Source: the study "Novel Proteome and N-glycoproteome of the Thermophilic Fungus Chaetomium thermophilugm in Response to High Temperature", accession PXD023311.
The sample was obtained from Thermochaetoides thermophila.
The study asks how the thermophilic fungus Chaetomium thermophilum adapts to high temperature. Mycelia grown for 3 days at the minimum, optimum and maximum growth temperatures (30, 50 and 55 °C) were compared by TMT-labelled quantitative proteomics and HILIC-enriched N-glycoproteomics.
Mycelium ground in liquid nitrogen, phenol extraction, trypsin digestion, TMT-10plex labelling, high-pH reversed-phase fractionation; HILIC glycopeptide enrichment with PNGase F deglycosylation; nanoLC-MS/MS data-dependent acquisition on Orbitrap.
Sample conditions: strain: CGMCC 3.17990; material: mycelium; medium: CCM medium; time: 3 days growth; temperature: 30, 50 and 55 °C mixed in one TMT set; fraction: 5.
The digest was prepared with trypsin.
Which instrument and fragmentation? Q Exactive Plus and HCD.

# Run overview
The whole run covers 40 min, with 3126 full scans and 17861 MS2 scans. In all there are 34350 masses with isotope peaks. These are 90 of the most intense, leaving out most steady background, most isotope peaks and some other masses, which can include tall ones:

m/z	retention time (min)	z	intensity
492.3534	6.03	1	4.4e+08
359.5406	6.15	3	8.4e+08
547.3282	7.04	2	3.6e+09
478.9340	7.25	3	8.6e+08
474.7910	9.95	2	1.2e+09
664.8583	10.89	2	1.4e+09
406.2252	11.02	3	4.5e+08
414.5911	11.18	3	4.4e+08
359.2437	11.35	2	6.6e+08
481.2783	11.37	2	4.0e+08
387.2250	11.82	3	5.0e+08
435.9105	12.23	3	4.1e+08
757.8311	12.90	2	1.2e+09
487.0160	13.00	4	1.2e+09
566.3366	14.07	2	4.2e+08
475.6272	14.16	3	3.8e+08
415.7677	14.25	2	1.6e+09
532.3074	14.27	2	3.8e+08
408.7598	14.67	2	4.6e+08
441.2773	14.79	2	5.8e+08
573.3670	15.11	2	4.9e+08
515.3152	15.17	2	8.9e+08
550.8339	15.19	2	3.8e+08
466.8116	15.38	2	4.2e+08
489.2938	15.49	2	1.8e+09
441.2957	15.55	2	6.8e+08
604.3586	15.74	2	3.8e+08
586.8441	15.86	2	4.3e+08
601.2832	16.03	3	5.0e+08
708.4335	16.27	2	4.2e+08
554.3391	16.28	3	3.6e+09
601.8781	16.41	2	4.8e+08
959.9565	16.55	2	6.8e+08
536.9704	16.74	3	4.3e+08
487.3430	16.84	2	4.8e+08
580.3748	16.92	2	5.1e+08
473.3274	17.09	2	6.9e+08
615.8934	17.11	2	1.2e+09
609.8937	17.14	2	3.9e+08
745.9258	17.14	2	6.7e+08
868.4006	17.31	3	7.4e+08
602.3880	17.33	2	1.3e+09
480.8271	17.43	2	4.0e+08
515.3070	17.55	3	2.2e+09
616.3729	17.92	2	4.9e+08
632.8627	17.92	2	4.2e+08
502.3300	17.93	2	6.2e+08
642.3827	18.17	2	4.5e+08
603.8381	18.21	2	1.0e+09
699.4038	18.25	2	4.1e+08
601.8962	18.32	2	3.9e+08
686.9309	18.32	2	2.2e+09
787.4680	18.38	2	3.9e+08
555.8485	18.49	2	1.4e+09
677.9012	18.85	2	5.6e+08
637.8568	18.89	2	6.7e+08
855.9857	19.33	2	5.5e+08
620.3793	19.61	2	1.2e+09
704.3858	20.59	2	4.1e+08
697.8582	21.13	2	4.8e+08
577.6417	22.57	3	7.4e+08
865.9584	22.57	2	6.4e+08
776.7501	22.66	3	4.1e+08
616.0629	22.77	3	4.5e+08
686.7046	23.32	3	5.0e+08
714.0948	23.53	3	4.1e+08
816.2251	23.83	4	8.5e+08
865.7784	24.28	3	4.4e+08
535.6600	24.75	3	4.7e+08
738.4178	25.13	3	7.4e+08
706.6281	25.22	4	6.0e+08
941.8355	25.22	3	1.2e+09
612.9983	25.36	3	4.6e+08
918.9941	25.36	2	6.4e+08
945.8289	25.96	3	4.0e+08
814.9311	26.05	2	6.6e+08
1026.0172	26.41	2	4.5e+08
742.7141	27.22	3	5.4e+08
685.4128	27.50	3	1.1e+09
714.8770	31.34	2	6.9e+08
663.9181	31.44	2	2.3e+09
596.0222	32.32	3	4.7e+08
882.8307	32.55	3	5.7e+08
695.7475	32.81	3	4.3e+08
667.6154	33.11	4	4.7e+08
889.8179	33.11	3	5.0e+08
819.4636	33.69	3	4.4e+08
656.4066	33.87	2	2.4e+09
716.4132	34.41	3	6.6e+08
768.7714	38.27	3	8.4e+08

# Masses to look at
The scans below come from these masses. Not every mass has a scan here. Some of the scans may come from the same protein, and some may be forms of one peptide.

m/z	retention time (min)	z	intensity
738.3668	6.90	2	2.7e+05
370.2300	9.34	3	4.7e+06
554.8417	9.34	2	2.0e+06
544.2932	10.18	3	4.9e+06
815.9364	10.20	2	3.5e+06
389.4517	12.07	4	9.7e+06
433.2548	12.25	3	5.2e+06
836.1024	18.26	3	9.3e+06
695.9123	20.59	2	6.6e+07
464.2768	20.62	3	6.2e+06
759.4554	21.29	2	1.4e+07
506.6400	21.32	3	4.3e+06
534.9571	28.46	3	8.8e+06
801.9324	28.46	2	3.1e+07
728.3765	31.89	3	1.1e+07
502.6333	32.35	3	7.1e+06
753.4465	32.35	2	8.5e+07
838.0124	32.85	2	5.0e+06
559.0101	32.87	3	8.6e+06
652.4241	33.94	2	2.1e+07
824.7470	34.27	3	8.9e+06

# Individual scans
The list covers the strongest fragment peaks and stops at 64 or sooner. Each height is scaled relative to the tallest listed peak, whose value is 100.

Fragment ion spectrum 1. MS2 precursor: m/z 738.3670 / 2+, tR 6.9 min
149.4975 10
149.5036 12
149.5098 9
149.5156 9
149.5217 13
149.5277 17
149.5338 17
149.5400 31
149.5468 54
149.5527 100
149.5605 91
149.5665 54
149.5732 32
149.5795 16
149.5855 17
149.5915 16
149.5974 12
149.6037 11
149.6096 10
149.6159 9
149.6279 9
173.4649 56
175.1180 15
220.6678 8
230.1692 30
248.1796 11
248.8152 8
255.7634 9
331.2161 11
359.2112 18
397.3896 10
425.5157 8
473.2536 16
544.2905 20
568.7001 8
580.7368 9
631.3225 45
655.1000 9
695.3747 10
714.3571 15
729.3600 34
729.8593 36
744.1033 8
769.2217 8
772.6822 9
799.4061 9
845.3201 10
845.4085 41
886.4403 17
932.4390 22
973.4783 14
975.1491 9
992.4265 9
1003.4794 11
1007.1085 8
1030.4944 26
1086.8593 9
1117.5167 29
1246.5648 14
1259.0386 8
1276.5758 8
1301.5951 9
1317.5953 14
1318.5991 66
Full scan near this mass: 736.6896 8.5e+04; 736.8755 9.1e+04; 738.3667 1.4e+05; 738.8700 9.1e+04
Peak annotations: 175.1180 (y1); 230.1692 (intact tag); 331.2161 (a1); 359.2112 (b1); 473.2536 (b2); 544.2905 (b3); 631.3225 (b4); 729.3600 (precursor-H2O^2+); 729.8593 (precursor-H2O^2+ iso1); 799.4061 (b6); 845.4085 (y9); 886.4403 (b7); 932.4390 (y10); 973.4783 (b8); 1003.4794 (y11); 1030.4944 (b9); 1117.5167 (y12)
Sequences that fit:
- (tmt)-ENASPASSGPSSR [secure, 99%]

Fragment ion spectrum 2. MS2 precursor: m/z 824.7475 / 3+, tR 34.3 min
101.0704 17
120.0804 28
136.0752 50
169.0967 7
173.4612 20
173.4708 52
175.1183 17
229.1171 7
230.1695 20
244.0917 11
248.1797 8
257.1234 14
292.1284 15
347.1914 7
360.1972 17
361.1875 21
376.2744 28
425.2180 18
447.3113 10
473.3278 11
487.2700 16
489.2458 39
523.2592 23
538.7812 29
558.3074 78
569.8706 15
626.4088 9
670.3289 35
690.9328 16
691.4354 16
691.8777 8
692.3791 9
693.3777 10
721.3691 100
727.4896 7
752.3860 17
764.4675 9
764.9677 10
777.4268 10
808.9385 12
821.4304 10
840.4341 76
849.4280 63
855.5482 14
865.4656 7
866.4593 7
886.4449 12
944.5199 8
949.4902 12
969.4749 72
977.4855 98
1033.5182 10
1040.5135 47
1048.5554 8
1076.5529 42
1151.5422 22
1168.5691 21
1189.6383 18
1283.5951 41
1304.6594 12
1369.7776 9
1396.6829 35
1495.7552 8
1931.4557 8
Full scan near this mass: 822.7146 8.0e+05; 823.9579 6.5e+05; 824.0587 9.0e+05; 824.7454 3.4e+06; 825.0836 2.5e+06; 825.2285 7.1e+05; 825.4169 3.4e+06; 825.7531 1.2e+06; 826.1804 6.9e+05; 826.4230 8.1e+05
Peak annotations: 101.0704 (Imm-Q); 120.0804 (Imm-F); 136.0752 (Imm-Y); 175.1183 (y1); 229.1171 (int(LD)); 230.1695 (intact tag); 244.0917 (int(DQ)); 257.1234 (int(QQ)); 292.1284 (int(YQ)); 360.1972 (y3); 487.2700 (b2); 523.2592 (y4); 558.3074 (b3); 670.3289 (y5); 693.3777 (a4); 721.3691 (b4); 821.4304 (a5); 840.4341 (y7); 849.4280 (b5); 949.4902 (a6); 969.4749 (y8); 977.4855 (b6); 1040.5135 (y9); 1048.5554 (a7); 1076.5529 (b7); 1151.5422 (y10-NH3); 1168.5691 (y10); 1189.6383 (b8); 1283.5951 (y11); 1304.6594 (b9); 1396.6829 (y12); 1495.7552 (y13)
Sequences that fit:
- (tmt)-EQAYQQVLDQAEGLFYGQR [secure, 99%]

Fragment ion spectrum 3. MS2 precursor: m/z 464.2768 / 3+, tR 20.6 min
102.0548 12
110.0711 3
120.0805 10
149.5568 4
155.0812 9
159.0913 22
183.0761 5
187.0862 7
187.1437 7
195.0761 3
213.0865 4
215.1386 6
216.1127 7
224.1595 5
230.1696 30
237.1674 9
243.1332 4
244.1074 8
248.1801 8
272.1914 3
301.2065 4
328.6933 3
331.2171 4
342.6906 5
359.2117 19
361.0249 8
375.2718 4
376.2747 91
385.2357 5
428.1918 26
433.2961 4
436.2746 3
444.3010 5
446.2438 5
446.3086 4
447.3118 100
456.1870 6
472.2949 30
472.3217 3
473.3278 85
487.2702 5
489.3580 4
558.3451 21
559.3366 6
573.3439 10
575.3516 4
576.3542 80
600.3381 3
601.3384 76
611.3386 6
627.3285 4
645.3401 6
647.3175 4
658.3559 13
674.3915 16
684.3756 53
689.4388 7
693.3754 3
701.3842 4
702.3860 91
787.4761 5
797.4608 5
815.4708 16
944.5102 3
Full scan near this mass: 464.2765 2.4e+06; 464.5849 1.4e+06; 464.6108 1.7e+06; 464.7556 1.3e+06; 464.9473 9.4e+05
Peak annotations: 102.0548 (Imm-E); 187.1437 (int(TL-CO)); 215.1386 (int(TL)); 224.1595 (y2^2+); 230.1696 (intact tag); 243.1332 (int(LE)); 331.2171 (a1); 359.2117 (b1); 376.2747 (y1); 444.3010 (a2); 447.3118 (y2); 472.2949 (b2); 558.3451 (y3-H2O); 573.3439 (a3); 576.3542 (y3); 601.3384 (b3); 674.3915 (a4); 684.3756 (b4-H2O); 689.4388 (y4); 702.3860 (b4); 787.4761 (a5); 797.4608 (b5-H2O); 815.4708 (b5); 944.5102 (b6)
Sequences that fit:
- (tmt)-ELETLEAK(tmt) [secure, 99%]

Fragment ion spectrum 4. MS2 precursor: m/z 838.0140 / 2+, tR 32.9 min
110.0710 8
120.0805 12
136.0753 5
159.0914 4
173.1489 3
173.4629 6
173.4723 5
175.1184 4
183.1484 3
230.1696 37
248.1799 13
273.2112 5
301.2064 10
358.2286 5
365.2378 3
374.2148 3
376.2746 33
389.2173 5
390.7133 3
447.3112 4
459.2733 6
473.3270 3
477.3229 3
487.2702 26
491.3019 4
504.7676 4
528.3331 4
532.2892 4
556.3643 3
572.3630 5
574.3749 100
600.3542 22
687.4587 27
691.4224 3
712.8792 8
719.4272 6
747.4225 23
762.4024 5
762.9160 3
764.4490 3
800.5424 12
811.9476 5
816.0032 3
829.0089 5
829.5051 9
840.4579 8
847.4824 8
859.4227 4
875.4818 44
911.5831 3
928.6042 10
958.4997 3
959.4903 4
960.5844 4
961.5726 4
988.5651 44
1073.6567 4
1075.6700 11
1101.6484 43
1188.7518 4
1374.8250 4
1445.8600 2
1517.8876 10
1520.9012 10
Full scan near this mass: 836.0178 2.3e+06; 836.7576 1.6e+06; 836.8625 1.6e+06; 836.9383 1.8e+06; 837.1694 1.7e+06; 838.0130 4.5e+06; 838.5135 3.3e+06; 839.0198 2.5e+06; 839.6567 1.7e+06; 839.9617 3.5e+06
Peak annotations: 120.0805 (Imm-F); 230.1696 (intact tag); 273.2112 (a1); 301.2064 (b1); 358.2286 (b2); 376.2746 (y1); 389.2173 (int(LFQ)); 459.2733 (a3); 477.3229 (y2); 487.2702 (b3); 556.3643 (y3-H2O); 572.3630 (a4); 574.3749 (y3); 600.3542 (b4); 687.4587 (y4); 719.4272 (a5); 747.4225 (b5); 800.5424 (y5); 829.0089 (precursor-H2O^2+); 829.5051 (precursor-NH3^2+); 847.4824 (a6); 875.4818 (b6); 911.5831 (y6-NH3); 928.6042 (y6); 988.5651 (b7); 1073.6567 (a8); 1075.6700 (y7); 1101.6484 (b8); 1188.7518 (y8); 1374.8250 (y10)
Sequences that fit:
- (tmt)-AGELFQLLPTK(tmt) [secure, 99%]

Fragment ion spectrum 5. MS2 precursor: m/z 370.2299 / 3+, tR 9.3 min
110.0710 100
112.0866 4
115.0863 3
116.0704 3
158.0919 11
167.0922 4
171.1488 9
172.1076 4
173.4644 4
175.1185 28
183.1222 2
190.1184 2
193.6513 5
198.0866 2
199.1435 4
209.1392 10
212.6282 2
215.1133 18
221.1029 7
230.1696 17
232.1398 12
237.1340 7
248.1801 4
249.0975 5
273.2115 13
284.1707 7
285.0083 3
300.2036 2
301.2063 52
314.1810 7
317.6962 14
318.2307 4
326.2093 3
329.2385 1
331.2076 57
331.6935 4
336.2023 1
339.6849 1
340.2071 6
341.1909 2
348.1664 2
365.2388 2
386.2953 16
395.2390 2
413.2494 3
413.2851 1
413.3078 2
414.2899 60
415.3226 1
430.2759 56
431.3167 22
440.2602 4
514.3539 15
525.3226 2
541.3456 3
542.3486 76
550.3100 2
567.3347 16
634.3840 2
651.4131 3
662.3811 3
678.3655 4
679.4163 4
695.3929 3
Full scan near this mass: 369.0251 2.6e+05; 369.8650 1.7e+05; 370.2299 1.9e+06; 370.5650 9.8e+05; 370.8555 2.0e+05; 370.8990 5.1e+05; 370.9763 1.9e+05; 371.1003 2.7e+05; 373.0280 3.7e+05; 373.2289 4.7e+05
Peak annotations: 110.0710 (Imm-H); 112.0866 (Imm-R-NH3); 158.0919 (y1-NH3); 171.1488 (int(VV-CO)); 175.1185 (y1); 199.1435 (int(VV)); 209.1392 (int(HV-CO)); 215.1133 (y2-NH3); 230.1696 (intact tag); 232.1398 (y2); 237.1340 (int(HV)); 273.2115 (a1); 284.1707 (y5^2+); 301.2063 (b1); 314.1810 (y3-NH3); 331.2076 (y3); 331.6935 (b4-NH3^2+); 336.2023 (int(HVV)); 339.6849 (y6-NH3^2+); 340.2071 (b4^2+); 386.2953 (a2); 413.2494 (y4-NH3); 414.2899 (b2); 430.2759 (y4); 514.3539 (a3); 525.3226 (b3-NH3); 542.3486 (b3); 550.3100 (y5-NH3); 567.3347 (y5); 662.3811 (b4-NH3); 678.3655 (y6-NH3); 695.3929 (y6)
Sequences that fit:
- (tmt)-AIQHVVGR [secure, 99%]

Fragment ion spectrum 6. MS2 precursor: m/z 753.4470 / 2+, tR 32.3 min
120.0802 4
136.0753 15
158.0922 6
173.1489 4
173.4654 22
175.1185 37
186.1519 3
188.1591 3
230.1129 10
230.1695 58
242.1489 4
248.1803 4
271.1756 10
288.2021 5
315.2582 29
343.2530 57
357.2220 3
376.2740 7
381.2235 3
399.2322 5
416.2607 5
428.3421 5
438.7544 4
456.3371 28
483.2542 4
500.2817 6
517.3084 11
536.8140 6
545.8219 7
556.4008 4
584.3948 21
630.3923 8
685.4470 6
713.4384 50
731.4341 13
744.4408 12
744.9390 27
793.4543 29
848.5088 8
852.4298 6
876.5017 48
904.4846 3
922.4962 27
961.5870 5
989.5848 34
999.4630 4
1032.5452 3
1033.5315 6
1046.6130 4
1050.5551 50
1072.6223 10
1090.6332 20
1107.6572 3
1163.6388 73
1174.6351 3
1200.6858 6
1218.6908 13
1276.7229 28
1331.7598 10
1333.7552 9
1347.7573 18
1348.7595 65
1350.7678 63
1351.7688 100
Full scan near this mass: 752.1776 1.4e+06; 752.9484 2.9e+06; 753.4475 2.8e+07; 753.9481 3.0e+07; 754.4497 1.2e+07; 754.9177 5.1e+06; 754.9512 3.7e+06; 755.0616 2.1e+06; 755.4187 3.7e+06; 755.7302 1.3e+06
Peak annotations: 136.0753 (Imm-Y); 158.0922 (y1-NH3); 175.1185 (y1); 230.1129 (int(TQ)); 230.1695 (intact tag); 242.1489 (int(LQ)); 271.1756 (y2-NH3); 288.2021 (y2); 315.2582 (a1); 343.2530 (b1); 399.2322 (y3-NH3); 416.2607 (y3); 428.3421 (a2); 456.3371 (b2); 500.2817 (y4-NH3); 517.3084 (y4); 556.4008 (a3); 584.3948 (b3); 630.3923 (y5); 685.4470 (a4); 713.4384 (b4); 744.4408 (precursor-H2O^2+); 744.9390 (precursor-NH3^2+); 793.4543 (y6); 848.5088 (a5); 876.5017 (b5); 904.4846 (y7-H2O); 922.4962 (y7); 961.5870 (a6); 989.5848 (b6); 1032.5452 (y8-H2O); 1033.5315 (y8-NH3); 1050.5551 (y8); 1072.6223 (b7-H2O); 1090.6332 (b7); 1163.6388 (y9); 1200.6858 (b8-H2O); 1218.6908 (b8)
Sequences that fit:
- (tmt)-LLQEYITQLR [secure, 99%]

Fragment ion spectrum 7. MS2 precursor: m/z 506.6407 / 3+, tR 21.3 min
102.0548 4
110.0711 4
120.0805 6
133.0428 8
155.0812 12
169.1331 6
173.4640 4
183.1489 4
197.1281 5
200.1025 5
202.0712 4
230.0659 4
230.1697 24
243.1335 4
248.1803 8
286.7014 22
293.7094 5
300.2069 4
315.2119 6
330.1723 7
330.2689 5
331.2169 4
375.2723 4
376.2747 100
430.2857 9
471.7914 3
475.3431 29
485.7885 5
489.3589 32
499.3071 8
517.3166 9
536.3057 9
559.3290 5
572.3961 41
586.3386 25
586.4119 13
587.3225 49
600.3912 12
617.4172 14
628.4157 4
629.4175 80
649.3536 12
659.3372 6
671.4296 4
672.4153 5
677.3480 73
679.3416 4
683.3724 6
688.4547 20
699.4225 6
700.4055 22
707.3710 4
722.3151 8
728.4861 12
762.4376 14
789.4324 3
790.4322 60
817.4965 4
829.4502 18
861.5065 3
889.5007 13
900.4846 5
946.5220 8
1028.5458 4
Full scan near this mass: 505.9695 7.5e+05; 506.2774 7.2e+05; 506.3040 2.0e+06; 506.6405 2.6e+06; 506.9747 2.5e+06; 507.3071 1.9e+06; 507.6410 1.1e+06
Peak annotations: 133.0428 (Imm-C(cam)); 155.0812 (int(GP)); 169.1331 (int(PV-CO)); 197.1281 (int(PV)); 230.1697 (intact tag); 286.7014 (y3^2+); 315.2119 (y4^2+); 331.2169 (b1); 376.2747 (y1); 430.2857 (b2); 475.3431 (y2); 499.3071 (b3-H2O); 517.3166 (b3); 536.3057 (y8-NH3^2+); 572.3961 (y3); 629.4175 (y4); 649.3536 (a4); 659.3372 (b4-H2O); 677.3480 (b4); 728.4861 (y5); 762.4376 (a5); 790.4322 (b5); 861.5065 (a6); 889.5007 (b6); 946.5220 (b7)
Sequences that fit:
- (tmt)-TVSC(cam)LVGPVK(tmt) [secure, 99%]

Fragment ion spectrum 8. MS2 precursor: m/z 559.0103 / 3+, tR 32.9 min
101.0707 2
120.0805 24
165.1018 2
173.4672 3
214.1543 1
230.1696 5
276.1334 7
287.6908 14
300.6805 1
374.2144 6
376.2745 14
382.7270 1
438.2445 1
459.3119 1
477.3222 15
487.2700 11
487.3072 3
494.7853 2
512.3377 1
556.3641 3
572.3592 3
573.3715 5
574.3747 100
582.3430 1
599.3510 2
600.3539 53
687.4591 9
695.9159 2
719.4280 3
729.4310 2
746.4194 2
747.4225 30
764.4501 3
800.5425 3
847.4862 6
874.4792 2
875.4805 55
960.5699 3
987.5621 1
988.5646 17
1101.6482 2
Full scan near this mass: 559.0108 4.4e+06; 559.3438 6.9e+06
The same neutral mass as scan 4, at another charge and at about the same time. Recurring here: scan 4's b6, b7, b8, y1, y2, y3, y4 and y5.
Peak annotations: 101.0707 (Imm-Q); 120.0805 (Imm-F); 230.1696 (intact tag); 276.1334 (int(FQ)); 287.6908 (y3^2+); 376.2745 (y1); 459.3119 (y2-H2O); 477.3222 (y2); 487.2700 (b3); 556.3641 (y3-H2O); 572.3592 (a4); 574.3747 (y3); 582.3430 (b4-H2O); 600.3539 (b4); 687.4591 (y4); 719.4280 (a5); 747.4225 (b5); 800.5425 (y5); 847.4862 (a6); 875.4805 (b6); 960.5699 (a7); 988.5646 (b7); 1101.6482 (b8)
Sequences that fit:
- (tmt)-AGELFQLLPTK(tmt) [secure, 99%]

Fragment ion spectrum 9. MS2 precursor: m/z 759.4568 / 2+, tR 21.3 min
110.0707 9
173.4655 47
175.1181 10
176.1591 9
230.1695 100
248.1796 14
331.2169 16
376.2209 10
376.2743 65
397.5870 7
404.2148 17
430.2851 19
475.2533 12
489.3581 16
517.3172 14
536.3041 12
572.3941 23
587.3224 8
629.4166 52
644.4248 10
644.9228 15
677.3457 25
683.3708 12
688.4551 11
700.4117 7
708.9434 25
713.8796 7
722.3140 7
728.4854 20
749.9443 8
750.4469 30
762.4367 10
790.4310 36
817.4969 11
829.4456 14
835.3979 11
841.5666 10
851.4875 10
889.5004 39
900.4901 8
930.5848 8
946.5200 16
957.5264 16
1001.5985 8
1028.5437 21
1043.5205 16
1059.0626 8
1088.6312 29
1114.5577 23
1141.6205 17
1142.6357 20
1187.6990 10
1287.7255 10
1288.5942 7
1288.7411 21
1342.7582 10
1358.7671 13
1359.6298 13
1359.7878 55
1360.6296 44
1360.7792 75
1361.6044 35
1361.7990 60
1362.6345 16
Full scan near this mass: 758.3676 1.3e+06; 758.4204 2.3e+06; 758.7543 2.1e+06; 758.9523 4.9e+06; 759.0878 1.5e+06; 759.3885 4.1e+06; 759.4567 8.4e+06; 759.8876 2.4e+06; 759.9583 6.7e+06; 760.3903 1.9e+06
The same neutral mass as scan 7, at another charge and at about the same time. The peaks in common include scan 7's b4, b5, b6, b7, y1, y3, y4 and y5.
Peak annotations: 230.1695 (intact tag); 331.2169 (b1); 376.2743 (y1); 430.2851 (b2); 517.3172 (b3); 536.3041 (y8-NH3^2+); 572.3941 (y3); 629.4166 (y4); 677.3457 (b4); 728.4854 (y5); 750.4469 (precursor-H2O^2+); 762.4367 (a5); 790.4310 (b5); 841.5666 (y6); 889.5004 (b6); 946.5200 (b7); 1001.5985 (y7); 1088.6312 (y8); 1142.6357 (b9); 1187.6990 (y9)
Sequences that fit:
- (tmt)-TVSC(cam)LVGPVK(tmt) [secure, 99%]

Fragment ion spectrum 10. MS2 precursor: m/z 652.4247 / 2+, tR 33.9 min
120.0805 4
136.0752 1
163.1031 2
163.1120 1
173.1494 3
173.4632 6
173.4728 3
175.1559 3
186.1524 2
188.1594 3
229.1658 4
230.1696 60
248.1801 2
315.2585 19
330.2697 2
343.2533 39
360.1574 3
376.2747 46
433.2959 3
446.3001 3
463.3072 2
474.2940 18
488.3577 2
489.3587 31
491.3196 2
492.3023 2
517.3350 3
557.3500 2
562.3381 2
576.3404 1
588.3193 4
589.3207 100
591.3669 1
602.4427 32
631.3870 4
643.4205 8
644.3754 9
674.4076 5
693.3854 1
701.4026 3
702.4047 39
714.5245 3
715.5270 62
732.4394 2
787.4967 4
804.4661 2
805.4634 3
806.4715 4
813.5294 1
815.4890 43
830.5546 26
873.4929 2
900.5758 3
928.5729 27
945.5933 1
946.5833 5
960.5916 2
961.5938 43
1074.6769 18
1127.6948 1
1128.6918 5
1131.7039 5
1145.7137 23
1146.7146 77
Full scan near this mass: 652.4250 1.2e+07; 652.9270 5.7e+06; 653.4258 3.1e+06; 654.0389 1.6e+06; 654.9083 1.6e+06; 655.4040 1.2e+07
Peak annotations: 230.1696 (intact tag); 315.2585 (a1); 343.2533 (b1); 360.1574 (int(MDI)); 376.2747 (y1); 446.3001 (a2); 474.2940 (b2); 489.3587 (y2); 589.3207 (b3); 602.4427 (y3); 643.4205 (precursor-H2O^2+); 674.4076 (a4); 702.4047 (b4); 715.5270 (y4); 787.4967 (a5); 813.5294 (y5-NH3); 815.4890 (b5); 830.5546 (y5); 900.5758 (a6); 928.5729 (b6); 961.5938 (y6)
Sequences that fit:
- (tmt)-LMDILLK(tmt) [favoured, 65%]
- (tmt)-IMDLLLK(tmt) [outside chance, 35%]
These differ only by I and L, which have the same mass.

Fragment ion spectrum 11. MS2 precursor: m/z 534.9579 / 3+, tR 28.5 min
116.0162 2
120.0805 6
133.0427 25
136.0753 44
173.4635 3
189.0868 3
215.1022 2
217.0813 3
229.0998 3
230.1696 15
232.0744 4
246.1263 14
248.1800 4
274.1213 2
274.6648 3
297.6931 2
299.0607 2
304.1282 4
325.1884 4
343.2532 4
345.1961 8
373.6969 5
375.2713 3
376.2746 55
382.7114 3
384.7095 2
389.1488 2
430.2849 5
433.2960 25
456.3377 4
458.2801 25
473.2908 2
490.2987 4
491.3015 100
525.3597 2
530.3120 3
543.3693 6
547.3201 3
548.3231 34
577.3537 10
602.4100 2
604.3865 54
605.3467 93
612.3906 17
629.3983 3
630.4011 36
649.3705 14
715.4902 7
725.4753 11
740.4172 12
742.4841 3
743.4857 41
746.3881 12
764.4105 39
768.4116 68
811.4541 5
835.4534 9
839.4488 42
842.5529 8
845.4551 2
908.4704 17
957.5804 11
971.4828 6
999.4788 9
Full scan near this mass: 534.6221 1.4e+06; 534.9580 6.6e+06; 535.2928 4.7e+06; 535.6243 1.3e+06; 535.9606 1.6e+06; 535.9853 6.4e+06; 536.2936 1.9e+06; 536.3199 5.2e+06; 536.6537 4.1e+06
Peak annotations: 120.0805 (Imm-F); 133.0427 (Imm-C(cam)); 136.0753 (Imm-Y); 230.1696 (intact tag); 232.0744 (int(AC(cam))); 246.1263 (int(C(cam)L-CO)); 274.1213 (int(C(cam)L)); 345.1961 (b1); 376.2746 (y1); 382.7114 (y4^2+); 389.1488 (int(C(cam)LD)); 430.2849 (a2); 458.2801 (b2); 473.2908 (y2-H2O); 491.3015 (y2); 577.3537 (a3); 604.3865 (y3); 605.3467 (b3); 740.4172 (a4); 764.4105 (y4); 768.4116 (b4); 811.4541 (a5); 835.4534 (y5); 839.4488 (b5); 971.4828 (a6); 999.4788 (b6)
Sequences that fit:
- (tmt)-DLFYAC(cam)LDK(tmt) [secure, 99%]

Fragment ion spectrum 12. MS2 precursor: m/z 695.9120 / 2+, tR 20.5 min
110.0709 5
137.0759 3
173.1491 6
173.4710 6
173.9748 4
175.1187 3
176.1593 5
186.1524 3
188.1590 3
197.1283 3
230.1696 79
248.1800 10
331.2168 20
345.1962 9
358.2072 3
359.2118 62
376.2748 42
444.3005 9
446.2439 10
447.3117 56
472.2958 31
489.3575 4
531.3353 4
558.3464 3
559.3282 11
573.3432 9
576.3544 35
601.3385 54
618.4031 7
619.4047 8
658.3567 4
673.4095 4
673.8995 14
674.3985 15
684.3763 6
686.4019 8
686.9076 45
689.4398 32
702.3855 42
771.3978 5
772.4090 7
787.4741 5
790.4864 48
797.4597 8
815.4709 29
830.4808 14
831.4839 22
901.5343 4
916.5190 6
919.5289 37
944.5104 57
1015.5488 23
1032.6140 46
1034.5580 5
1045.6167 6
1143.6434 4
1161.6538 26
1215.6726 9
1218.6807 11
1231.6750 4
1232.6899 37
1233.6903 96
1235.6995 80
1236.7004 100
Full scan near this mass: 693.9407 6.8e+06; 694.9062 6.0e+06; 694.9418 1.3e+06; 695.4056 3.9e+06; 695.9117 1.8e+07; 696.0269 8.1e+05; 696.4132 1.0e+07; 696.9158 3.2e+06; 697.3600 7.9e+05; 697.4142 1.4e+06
Same neutral mass as scan 3, at another charge and at about the same time. The peaks in common include scan 3's b3, b4, b5, b6, y1, y2, y3 and y4.
Peak annotations: 230.1696 (intact tag); 331.2168 (a1); 359.2118 (b1); 376.2748 (y1); 444.3005 (a2); 447.3117 (y2); 472.2958 (b2); 558.3464 (y3-H2O); 559.3282 (y3-NH3); 573.3432 (a3); 576.3544 (y3); 601.3385 (b3); 684.3763 (b4-H2O); 686.9076 (precursor-H2O^2+); 689.4398 (y4); 702.3855 (b4); 787.4741 (a5); 790.4864 (y5); 797.4597 (b5-H2O); 815.4709 (b5); 916.5190 (a6); 919.5289 (y6); 944.5104 (b6); 1015.5488 (b7); 1032.6140 (y7)
Sequences that fit:
- (tmt)-ELETLEAK(tmt) [secure, 99%]

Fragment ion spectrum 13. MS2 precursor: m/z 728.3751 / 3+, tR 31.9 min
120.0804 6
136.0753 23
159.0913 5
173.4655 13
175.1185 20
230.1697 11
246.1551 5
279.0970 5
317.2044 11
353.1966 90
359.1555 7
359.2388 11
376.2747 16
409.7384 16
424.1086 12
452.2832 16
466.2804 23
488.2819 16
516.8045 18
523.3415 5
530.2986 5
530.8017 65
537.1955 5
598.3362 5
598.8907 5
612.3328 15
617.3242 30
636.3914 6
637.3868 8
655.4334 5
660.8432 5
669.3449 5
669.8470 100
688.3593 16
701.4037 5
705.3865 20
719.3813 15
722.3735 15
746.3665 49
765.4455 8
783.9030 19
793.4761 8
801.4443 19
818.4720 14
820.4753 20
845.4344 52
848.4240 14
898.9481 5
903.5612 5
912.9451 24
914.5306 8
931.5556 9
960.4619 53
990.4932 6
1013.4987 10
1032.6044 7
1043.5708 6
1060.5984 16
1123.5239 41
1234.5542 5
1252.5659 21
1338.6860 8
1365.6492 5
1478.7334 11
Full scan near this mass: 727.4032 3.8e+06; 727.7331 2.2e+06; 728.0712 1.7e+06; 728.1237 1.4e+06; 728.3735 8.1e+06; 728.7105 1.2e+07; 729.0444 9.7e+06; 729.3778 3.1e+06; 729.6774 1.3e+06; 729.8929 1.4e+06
Peak annotations: 120.0804 (Imm-F); 136.0753 (Imm-Y); 175.1185 (y1); 230.1697 (intact tag); 246.1551 (y2); 279.0970 (int(YD)); 353.1966 (b4^2+); 359.2388 (y3); 409.7384 (b5^2+); 466.2804 (b6^2+); 488.2819 (y4); 530.8017 (b7^2+); 612.3328 (b8^2+); 617.3242 (y5); 660.8432 (b9-H2O^2+); 669.8470 (b9^2+); 688.3593 (b4-NH3); 705.3865 (b4); 719.3813 (b10^2+); 722.3735 (precursor-H2O^3+); 746.3665 (y6); 783.9030 (b11^2+); 801.4443 (b5-NH3); 818.4720 (b5); 845.4344 (y7); 848.4240 (b12^2+); 903.5612 (a6); 912.9451 (b13^2+); 914.5306 (b6-NH3); 931.5556 (b6); 960.4619 (y8); 1032.6044 (a7); 1043.5708 (b7-NH3); 1060.5984 (b7); 1123.5239 (y9); 1234.5542 (y10-H2O); 1252.5659 (y10); 1338.6860 (b9); 1365.6492 (y11); 1478.7334 (y12)
Sequences that fit:
- (tmt)-RFGDLLEYDVEEEIAR [secure, 99%]

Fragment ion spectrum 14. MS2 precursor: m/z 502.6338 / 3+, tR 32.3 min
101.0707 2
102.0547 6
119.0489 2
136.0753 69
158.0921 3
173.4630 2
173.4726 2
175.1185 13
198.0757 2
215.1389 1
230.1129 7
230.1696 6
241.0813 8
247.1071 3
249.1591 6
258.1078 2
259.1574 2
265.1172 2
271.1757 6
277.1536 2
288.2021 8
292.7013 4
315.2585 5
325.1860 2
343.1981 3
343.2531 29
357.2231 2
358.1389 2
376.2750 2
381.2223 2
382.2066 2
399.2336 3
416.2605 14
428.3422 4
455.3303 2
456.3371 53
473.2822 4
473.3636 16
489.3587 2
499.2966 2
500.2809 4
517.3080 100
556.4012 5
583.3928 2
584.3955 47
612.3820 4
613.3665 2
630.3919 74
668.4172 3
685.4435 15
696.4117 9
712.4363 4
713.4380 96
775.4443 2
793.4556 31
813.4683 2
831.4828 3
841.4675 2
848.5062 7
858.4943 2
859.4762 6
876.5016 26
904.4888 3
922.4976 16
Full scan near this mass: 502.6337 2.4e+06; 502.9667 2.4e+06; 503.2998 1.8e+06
Same neutral mass as scan 6, at another charge and at about the same time. Shared peaks include that scan's b5, y1, y2, y3, y4, y5, y6 and y7.
Peak annotations: 101.0707 (Imm-Q); 102.0547 (Imm-E); 136.0753 (Imm-Y); 158.0921 (y1-NH3); 175.1185 (y1); 215.1389 (int(IT)); 230.1129 (int(TQ)); 230.1696 (intact tag); 249.1591 (int(YI-CO)); 258.1078 (int(QE)); 259.1574 (y4^2+); 271.1757 (y2-NH3); 277.1536 (int(YI)); 288.2021 (y2); 315.2585 (a1); 325.1860 (int(ITQ-H2O)); 343.1981 (int(ITQ)); 343.2531 (b1); 399.2336 (y3-NH3); 416.2605 (y3); 428.3422 (a2); 456.3371 (b2); 499.2966 (y4-H2O); 500.2809 (y4-NH3); 517.3080 (y4); 556.4012 (a3); 584.3955 (b3); 612.3820 (y5-H2O); 613.3665 (y5-NH3); 630.3919 (y5); 685.4435 (a4); 696.4117 (b4-NH3); 713.4380 (b4); 775.4443 (y6-H2O); 793.4556 (y6); 848.5062 (a5); 858.4943 (b5-H2O); 859.4762 (b5-NH3); 876.5016 (b5); 904.4888 (y7-H2O); 922.4976 (y7)
Sequences that fit:
- (tmt)-LLQEYITQLR [secure, 99%]

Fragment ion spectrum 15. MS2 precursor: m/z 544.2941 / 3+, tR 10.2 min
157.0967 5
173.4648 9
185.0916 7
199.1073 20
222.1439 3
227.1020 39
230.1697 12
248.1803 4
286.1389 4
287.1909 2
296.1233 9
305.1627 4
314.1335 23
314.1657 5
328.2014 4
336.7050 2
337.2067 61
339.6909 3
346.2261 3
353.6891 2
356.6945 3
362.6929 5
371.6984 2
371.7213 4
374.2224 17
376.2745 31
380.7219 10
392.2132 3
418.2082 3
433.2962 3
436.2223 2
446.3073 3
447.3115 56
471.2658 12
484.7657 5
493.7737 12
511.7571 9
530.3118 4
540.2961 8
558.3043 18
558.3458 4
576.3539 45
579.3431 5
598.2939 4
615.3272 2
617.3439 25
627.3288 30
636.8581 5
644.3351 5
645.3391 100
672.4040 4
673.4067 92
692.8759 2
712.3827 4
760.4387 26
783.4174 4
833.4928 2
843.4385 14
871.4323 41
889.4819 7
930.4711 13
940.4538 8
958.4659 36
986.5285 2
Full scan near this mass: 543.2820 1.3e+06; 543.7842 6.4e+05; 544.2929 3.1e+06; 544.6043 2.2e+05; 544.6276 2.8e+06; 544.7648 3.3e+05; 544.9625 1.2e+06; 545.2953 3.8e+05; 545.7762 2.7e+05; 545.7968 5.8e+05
Peak annotations: 157.0967 (int(SP-CO)); 185.0916 (int(SP)); 199.1073 (int(PE-CO)); 227.1020 (int(PE)); 230.1697 (intact tag); 287.1909 (b1); 296.1233 (int(SPE-H2O)); 314.1335 (int(SPE)); 328.2014 (y4-H2O^2+); 337.2067 (y4^2+); 346.2261 (a2); 371.7213 (y5-H2O^2+); 374.2224 (b2); 376.2745 (y1); 380.7219 (y5^2+); 447.3115 (y2); 484.7657 (y7-H2O^2+); 493.7737 (y7^2+); 530.3118 (a4); 540.2961 (b4-H2O); 558.3043 (b4); 558.3458 (y3-H2O); 576.3539 (y3); 617.3439 (a5); 627.3288 (b5-H2O); 645.3391 (b5); 673.4067 (y4); 760.4387 (y5); 843.4385 (a7); 871.4323 (b7); 889.4819 (y6); 930.4711 (a8); 940.4538 (b8-H2O); 958.4659 (b8); 986.5285 (y7)
Sequences that fit:
- (tmt)-GSPSSPESPEAK(tmt) [secure, 99%]

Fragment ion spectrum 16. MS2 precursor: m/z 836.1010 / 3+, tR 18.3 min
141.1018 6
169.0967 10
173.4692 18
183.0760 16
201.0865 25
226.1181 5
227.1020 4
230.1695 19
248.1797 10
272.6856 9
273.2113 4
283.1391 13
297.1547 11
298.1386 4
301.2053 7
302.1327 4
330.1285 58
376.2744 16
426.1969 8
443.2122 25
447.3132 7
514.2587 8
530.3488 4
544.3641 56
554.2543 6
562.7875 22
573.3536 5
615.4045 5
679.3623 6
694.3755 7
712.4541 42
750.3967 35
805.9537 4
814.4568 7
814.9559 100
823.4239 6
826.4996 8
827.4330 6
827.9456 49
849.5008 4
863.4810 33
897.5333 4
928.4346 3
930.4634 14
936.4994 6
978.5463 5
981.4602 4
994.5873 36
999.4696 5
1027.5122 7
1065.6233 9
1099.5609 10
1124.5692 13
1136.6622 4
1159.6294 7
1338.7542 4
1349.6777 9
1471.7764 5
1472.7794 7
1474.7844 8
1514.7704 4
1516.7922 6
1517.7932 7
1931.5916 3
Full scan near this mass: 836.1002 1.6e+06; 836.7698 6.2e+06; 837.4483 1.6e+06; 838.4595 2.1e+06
Peak annotations: 183.0760 (b2-H2O); 201.0865 (b2); 230.1695 (intact tag); 272.6856 (y3^2+); 283.1391 (int(PAN)); 298.1386 (int(APE)); 302.1327 (a3); 330.1285 (b3); 376.2744 (y1); 426.1969 (int(PEAQ)); 443.2122 (b4); 447.3132 (y2); 544.3641 (y3); 554.2543 (int(PEAQQ)); 615.4045 (y4); 712.4541 (y5); 826.4996 (y6); 897.5333 (y7); 994.5873 (y8); 1065.6233 (y9); 1136.6622 (y10); 1338.7542 (y12)
Sequences that fit:
- (ac)-SAELAPEAQQTTTAAPANPAPAK(tmt) [secure, 99%]

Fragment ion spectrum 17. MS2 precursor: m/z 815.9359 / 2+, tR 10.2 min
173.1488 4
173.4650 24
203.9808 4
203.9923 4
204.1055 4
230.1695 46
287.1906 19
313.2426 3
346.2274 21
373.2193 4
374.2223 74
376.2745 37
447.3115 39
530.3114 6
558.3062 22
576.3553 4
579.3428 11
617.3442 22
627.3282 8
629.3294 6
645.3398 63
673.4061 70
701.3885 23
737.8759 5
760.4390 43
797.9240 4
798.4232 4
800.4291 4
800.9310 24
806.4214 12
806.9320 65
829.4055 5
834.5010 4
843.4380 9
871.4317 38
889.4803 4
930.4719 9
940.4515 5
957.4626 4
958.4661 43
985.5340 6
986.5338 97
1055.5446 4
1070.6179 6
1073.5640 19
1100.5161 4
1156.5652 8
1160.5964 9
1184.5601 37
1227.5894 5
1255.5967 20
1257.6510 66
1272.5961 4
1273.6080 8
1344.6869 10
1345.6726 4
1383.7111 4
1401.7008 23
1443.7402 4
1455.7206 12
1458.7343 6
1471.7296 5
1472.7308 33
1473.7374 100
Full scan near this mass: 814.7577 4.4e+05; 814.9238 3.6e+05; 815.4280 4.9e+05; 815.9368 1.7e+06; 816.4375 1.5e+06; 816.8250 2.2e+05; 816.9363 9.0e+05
The same neutral mass as scan 15, in a different charge state and at about the same time. Shared peaks include scan 15's b8, y1, y2, y3, y4, y5, y6 and y7.
Peak annotations: 230.1695 (intact tag); 287.1906 (b1); 346.2274 (a2); 374.2223 (b2); 376.2745 (y1); 447.3115 (y2); 530.3114 (a4); 558.3062 (b4); 576.3553 (y3); 617.3442 (a5); 627.3282 (b5-H2O); 629.3294 (y10^2+); 645.3398 (b5); 673.4061 (y4); 760.4390 (y5); 806.9320 (precursor-H2O^2+); 843.4380 (a7); 871.4317 (b7); 889.4803 (y6); 930.4719 (a8); 940.4515 (b8-H2O); 958.4661 (b8); 986.5338 (y7); 1055.5446 (y8-H2O); 1073.5640 (y8); 1156.5652 (a10); 1160.5964 (y9); 1184.5601 (b10); 1255.5967 (b11); 1257.6510 (y10); 1344.6869 (y11)
Sequences that fit:
- (tmt)-GSPSSPESPEAK(tmt) [secure, 99%]

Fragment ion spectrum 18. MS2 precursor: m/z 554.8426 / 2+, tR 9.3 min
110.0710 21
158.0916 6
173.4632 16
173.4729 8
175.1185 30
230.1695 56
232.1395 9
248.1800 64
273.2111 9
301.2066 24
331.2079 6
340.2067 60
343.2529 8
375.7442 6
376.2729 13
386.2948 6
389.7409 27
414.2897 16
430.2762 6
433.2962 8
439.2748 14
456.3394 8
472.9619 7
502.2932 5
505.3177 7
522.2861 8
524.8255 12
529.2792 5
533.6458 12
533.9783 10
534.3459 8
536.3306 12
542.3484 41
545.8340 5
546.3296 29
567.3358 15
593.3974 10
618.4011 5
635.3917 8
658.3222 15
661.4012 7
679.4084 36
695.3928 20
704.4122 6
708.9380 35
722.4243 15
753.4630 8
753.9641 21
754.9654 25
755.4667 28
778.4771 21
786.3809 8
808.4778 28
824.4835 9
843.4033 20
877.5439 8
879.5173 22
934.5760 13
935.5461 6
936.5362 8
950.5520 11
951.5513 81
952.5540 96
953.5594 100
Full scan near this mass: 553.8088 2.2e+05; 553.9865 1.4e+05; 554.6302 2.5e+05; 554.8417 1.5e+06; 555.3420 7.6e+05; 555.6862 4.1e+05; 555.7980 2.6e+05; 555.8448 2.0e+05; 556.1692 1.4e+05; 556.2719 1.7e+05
The same neutral mass as scan 5, in a different charge state and at about the same time. Shared peaks include scan 5's b3, b4^2+, y1, y2, y3, y4, y5 and y6.
Peak annotations: 110.0710 (Imm-H); 158.0916 (y1-NH3); 175.1185 (y1); 230.1695 (intact tag); 232.1395 (y2); 273.2111 (a1); 301.2066 (b1); 331.2079 (y3); 340.2067 (b4^2+); 386.2948 (a2); 389.7409 (b5^2+); 414.2897 (b2); 430.2762 (y4); 439.2748 (b6^2+); 542.3484 (b3); 545.8340 (precursor-H2O^2+); 546.3296 (precursor-NH3^2+); 567.3358 (y5); 661.4012 (b4-H2O); 679.4084 (b4); 695.3928 (y6); 778.4771 (b5); 808.4778 (y7); 877.5439 (b6)
Sequences that fit:
- (tmt)-AIQHVVGR [secure, 99%]

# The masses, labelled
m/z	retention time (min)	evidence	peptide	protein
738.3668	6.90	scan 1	(tmt)-ENASPASSGPSSR	Delta 8-(E)-sphingolipid desaturase (G0SB19)
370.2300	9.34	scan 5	(tmt)-AIQHVVGR	Delta 8-(E)-sphingolipid desaturase (G0SB19)
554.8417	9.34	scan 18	(tmt)-AIQHVVGR	Delta 8-(E)-sphingolipid desaturase (G0SB19)
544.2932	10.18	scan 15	(tmt)-GSPSSPESPEAK(tmt)	NADPH:adrenodoxin oxidoreductase, mitochondrial (G0S649)
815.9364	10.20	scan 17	(tmt)-GSPSSPESPEAK(tmt)	NADPH:adrenodoxin oxidoreductase, mitochondrial (G0S649)
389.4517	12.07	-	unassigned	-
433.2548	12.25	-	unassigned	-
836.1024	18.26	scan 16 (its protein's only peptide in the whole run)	(ac)-SAELAPEAQQTTTAAPANPAPAK(tmt)	HTH CENPB-type domain-containing protein (G0S7L7) (rests on one peptide)
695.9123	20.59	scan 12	(tmt)-ELETLEAK(tmt)	Adenylosuccinate synthetase (G0S6I0)
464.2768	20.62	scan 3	(tmt)-ELETLEAK(tmt)	Adenylosuccinate synthetase (G0S6I0)
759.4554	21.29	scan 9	(tmt)-TVSC(cam)LVGPVK(tmt)	WD40 repeat-containing protein (G0S0H2)
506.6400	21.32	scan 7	(tmt)-TVSC(cam)LVGPVK(tmt)	WD40 repeat-containing protein (G0S0H2)
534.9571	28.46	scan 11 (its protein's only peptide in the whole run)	(tmt)-DLFYAC(cam)LDK(tmt)	Oxidoreductase-like protein (G0S2C0) (rests on one peptide)
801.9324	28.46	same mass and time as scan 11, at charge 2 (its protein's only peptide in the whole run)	(tmt)-DLFYAC(cam)LDK(tmt)	Oxidoreductase-like protein (G0S2C0) (rests on one peptide)
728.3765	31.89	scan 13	(tmt)-RFGDLLEYDVEEEIAR	Adenylosuccinate synthetase (G0S6I0)
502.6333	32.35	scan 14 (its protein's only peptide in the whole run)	(tmt)-LLQEYITQLR	methionine--tRNA ligase (G0S6M0) (rests on one peptide)
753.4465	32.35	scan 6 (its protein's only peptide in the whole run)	(tmt)-LLQEYITQLR	methionine--tRNA ligase (G0S6M0) (rests on one peptide)
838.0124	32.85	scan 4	(tmt)-AGELFQLLPTK(tmt)	WD40 repeat-containing protein (G0S0H2)
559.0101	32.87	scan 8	(tmt)-AGELFQLLPTK(tmt)	WD40 repeat-containing protein (G0S0H2)
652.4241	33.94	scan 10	(tmt)-LMDILLK(tmt) (I or L uncertain)	NADPH:adrenodoxin oxidoreductase, mitochondrial (G0S649)
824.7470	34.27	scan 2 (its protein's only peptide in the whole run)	(tmt)-EQAYQQVLDQAEGLFYGQR	GAF domain-containing protein (G0SDN7) (rests on one peptide)

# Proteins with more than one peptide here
- Scans 1, 5 and 18: 2 peptides of Delta 8-(E)-sphingolipid desaturase (CTHT_0048580, G0SB19, Chaetomium thermophilum). These scans cover residues 59-66 and 127-139 of its 574 residues.
- Scans 3, 12 and 13: 2 peptides of Adenylosuccinate synthetase (CTHT_0026290, G0S6I0, Chaetomium thermophilum). These scans cover residues 81-88 and 171-186 of its 423 residues.
- Scans 4, 7, 8 and 9: 2 peptides of WD40 repeat-containing protein (CTHT_0010010, G0S0H2, Chaetomium thermophilum). These scans cover residues 146-156 and 259-268 of its 339 residues.
- Scans 10, 15 and 17: 2 peptides of NADPH:adrenodoxin oxidoreductase, mitochondrial (CTHT_0034180, G0S649, Chaetomium thermophilum). These scans cover residues 245-263 of its 482 residues.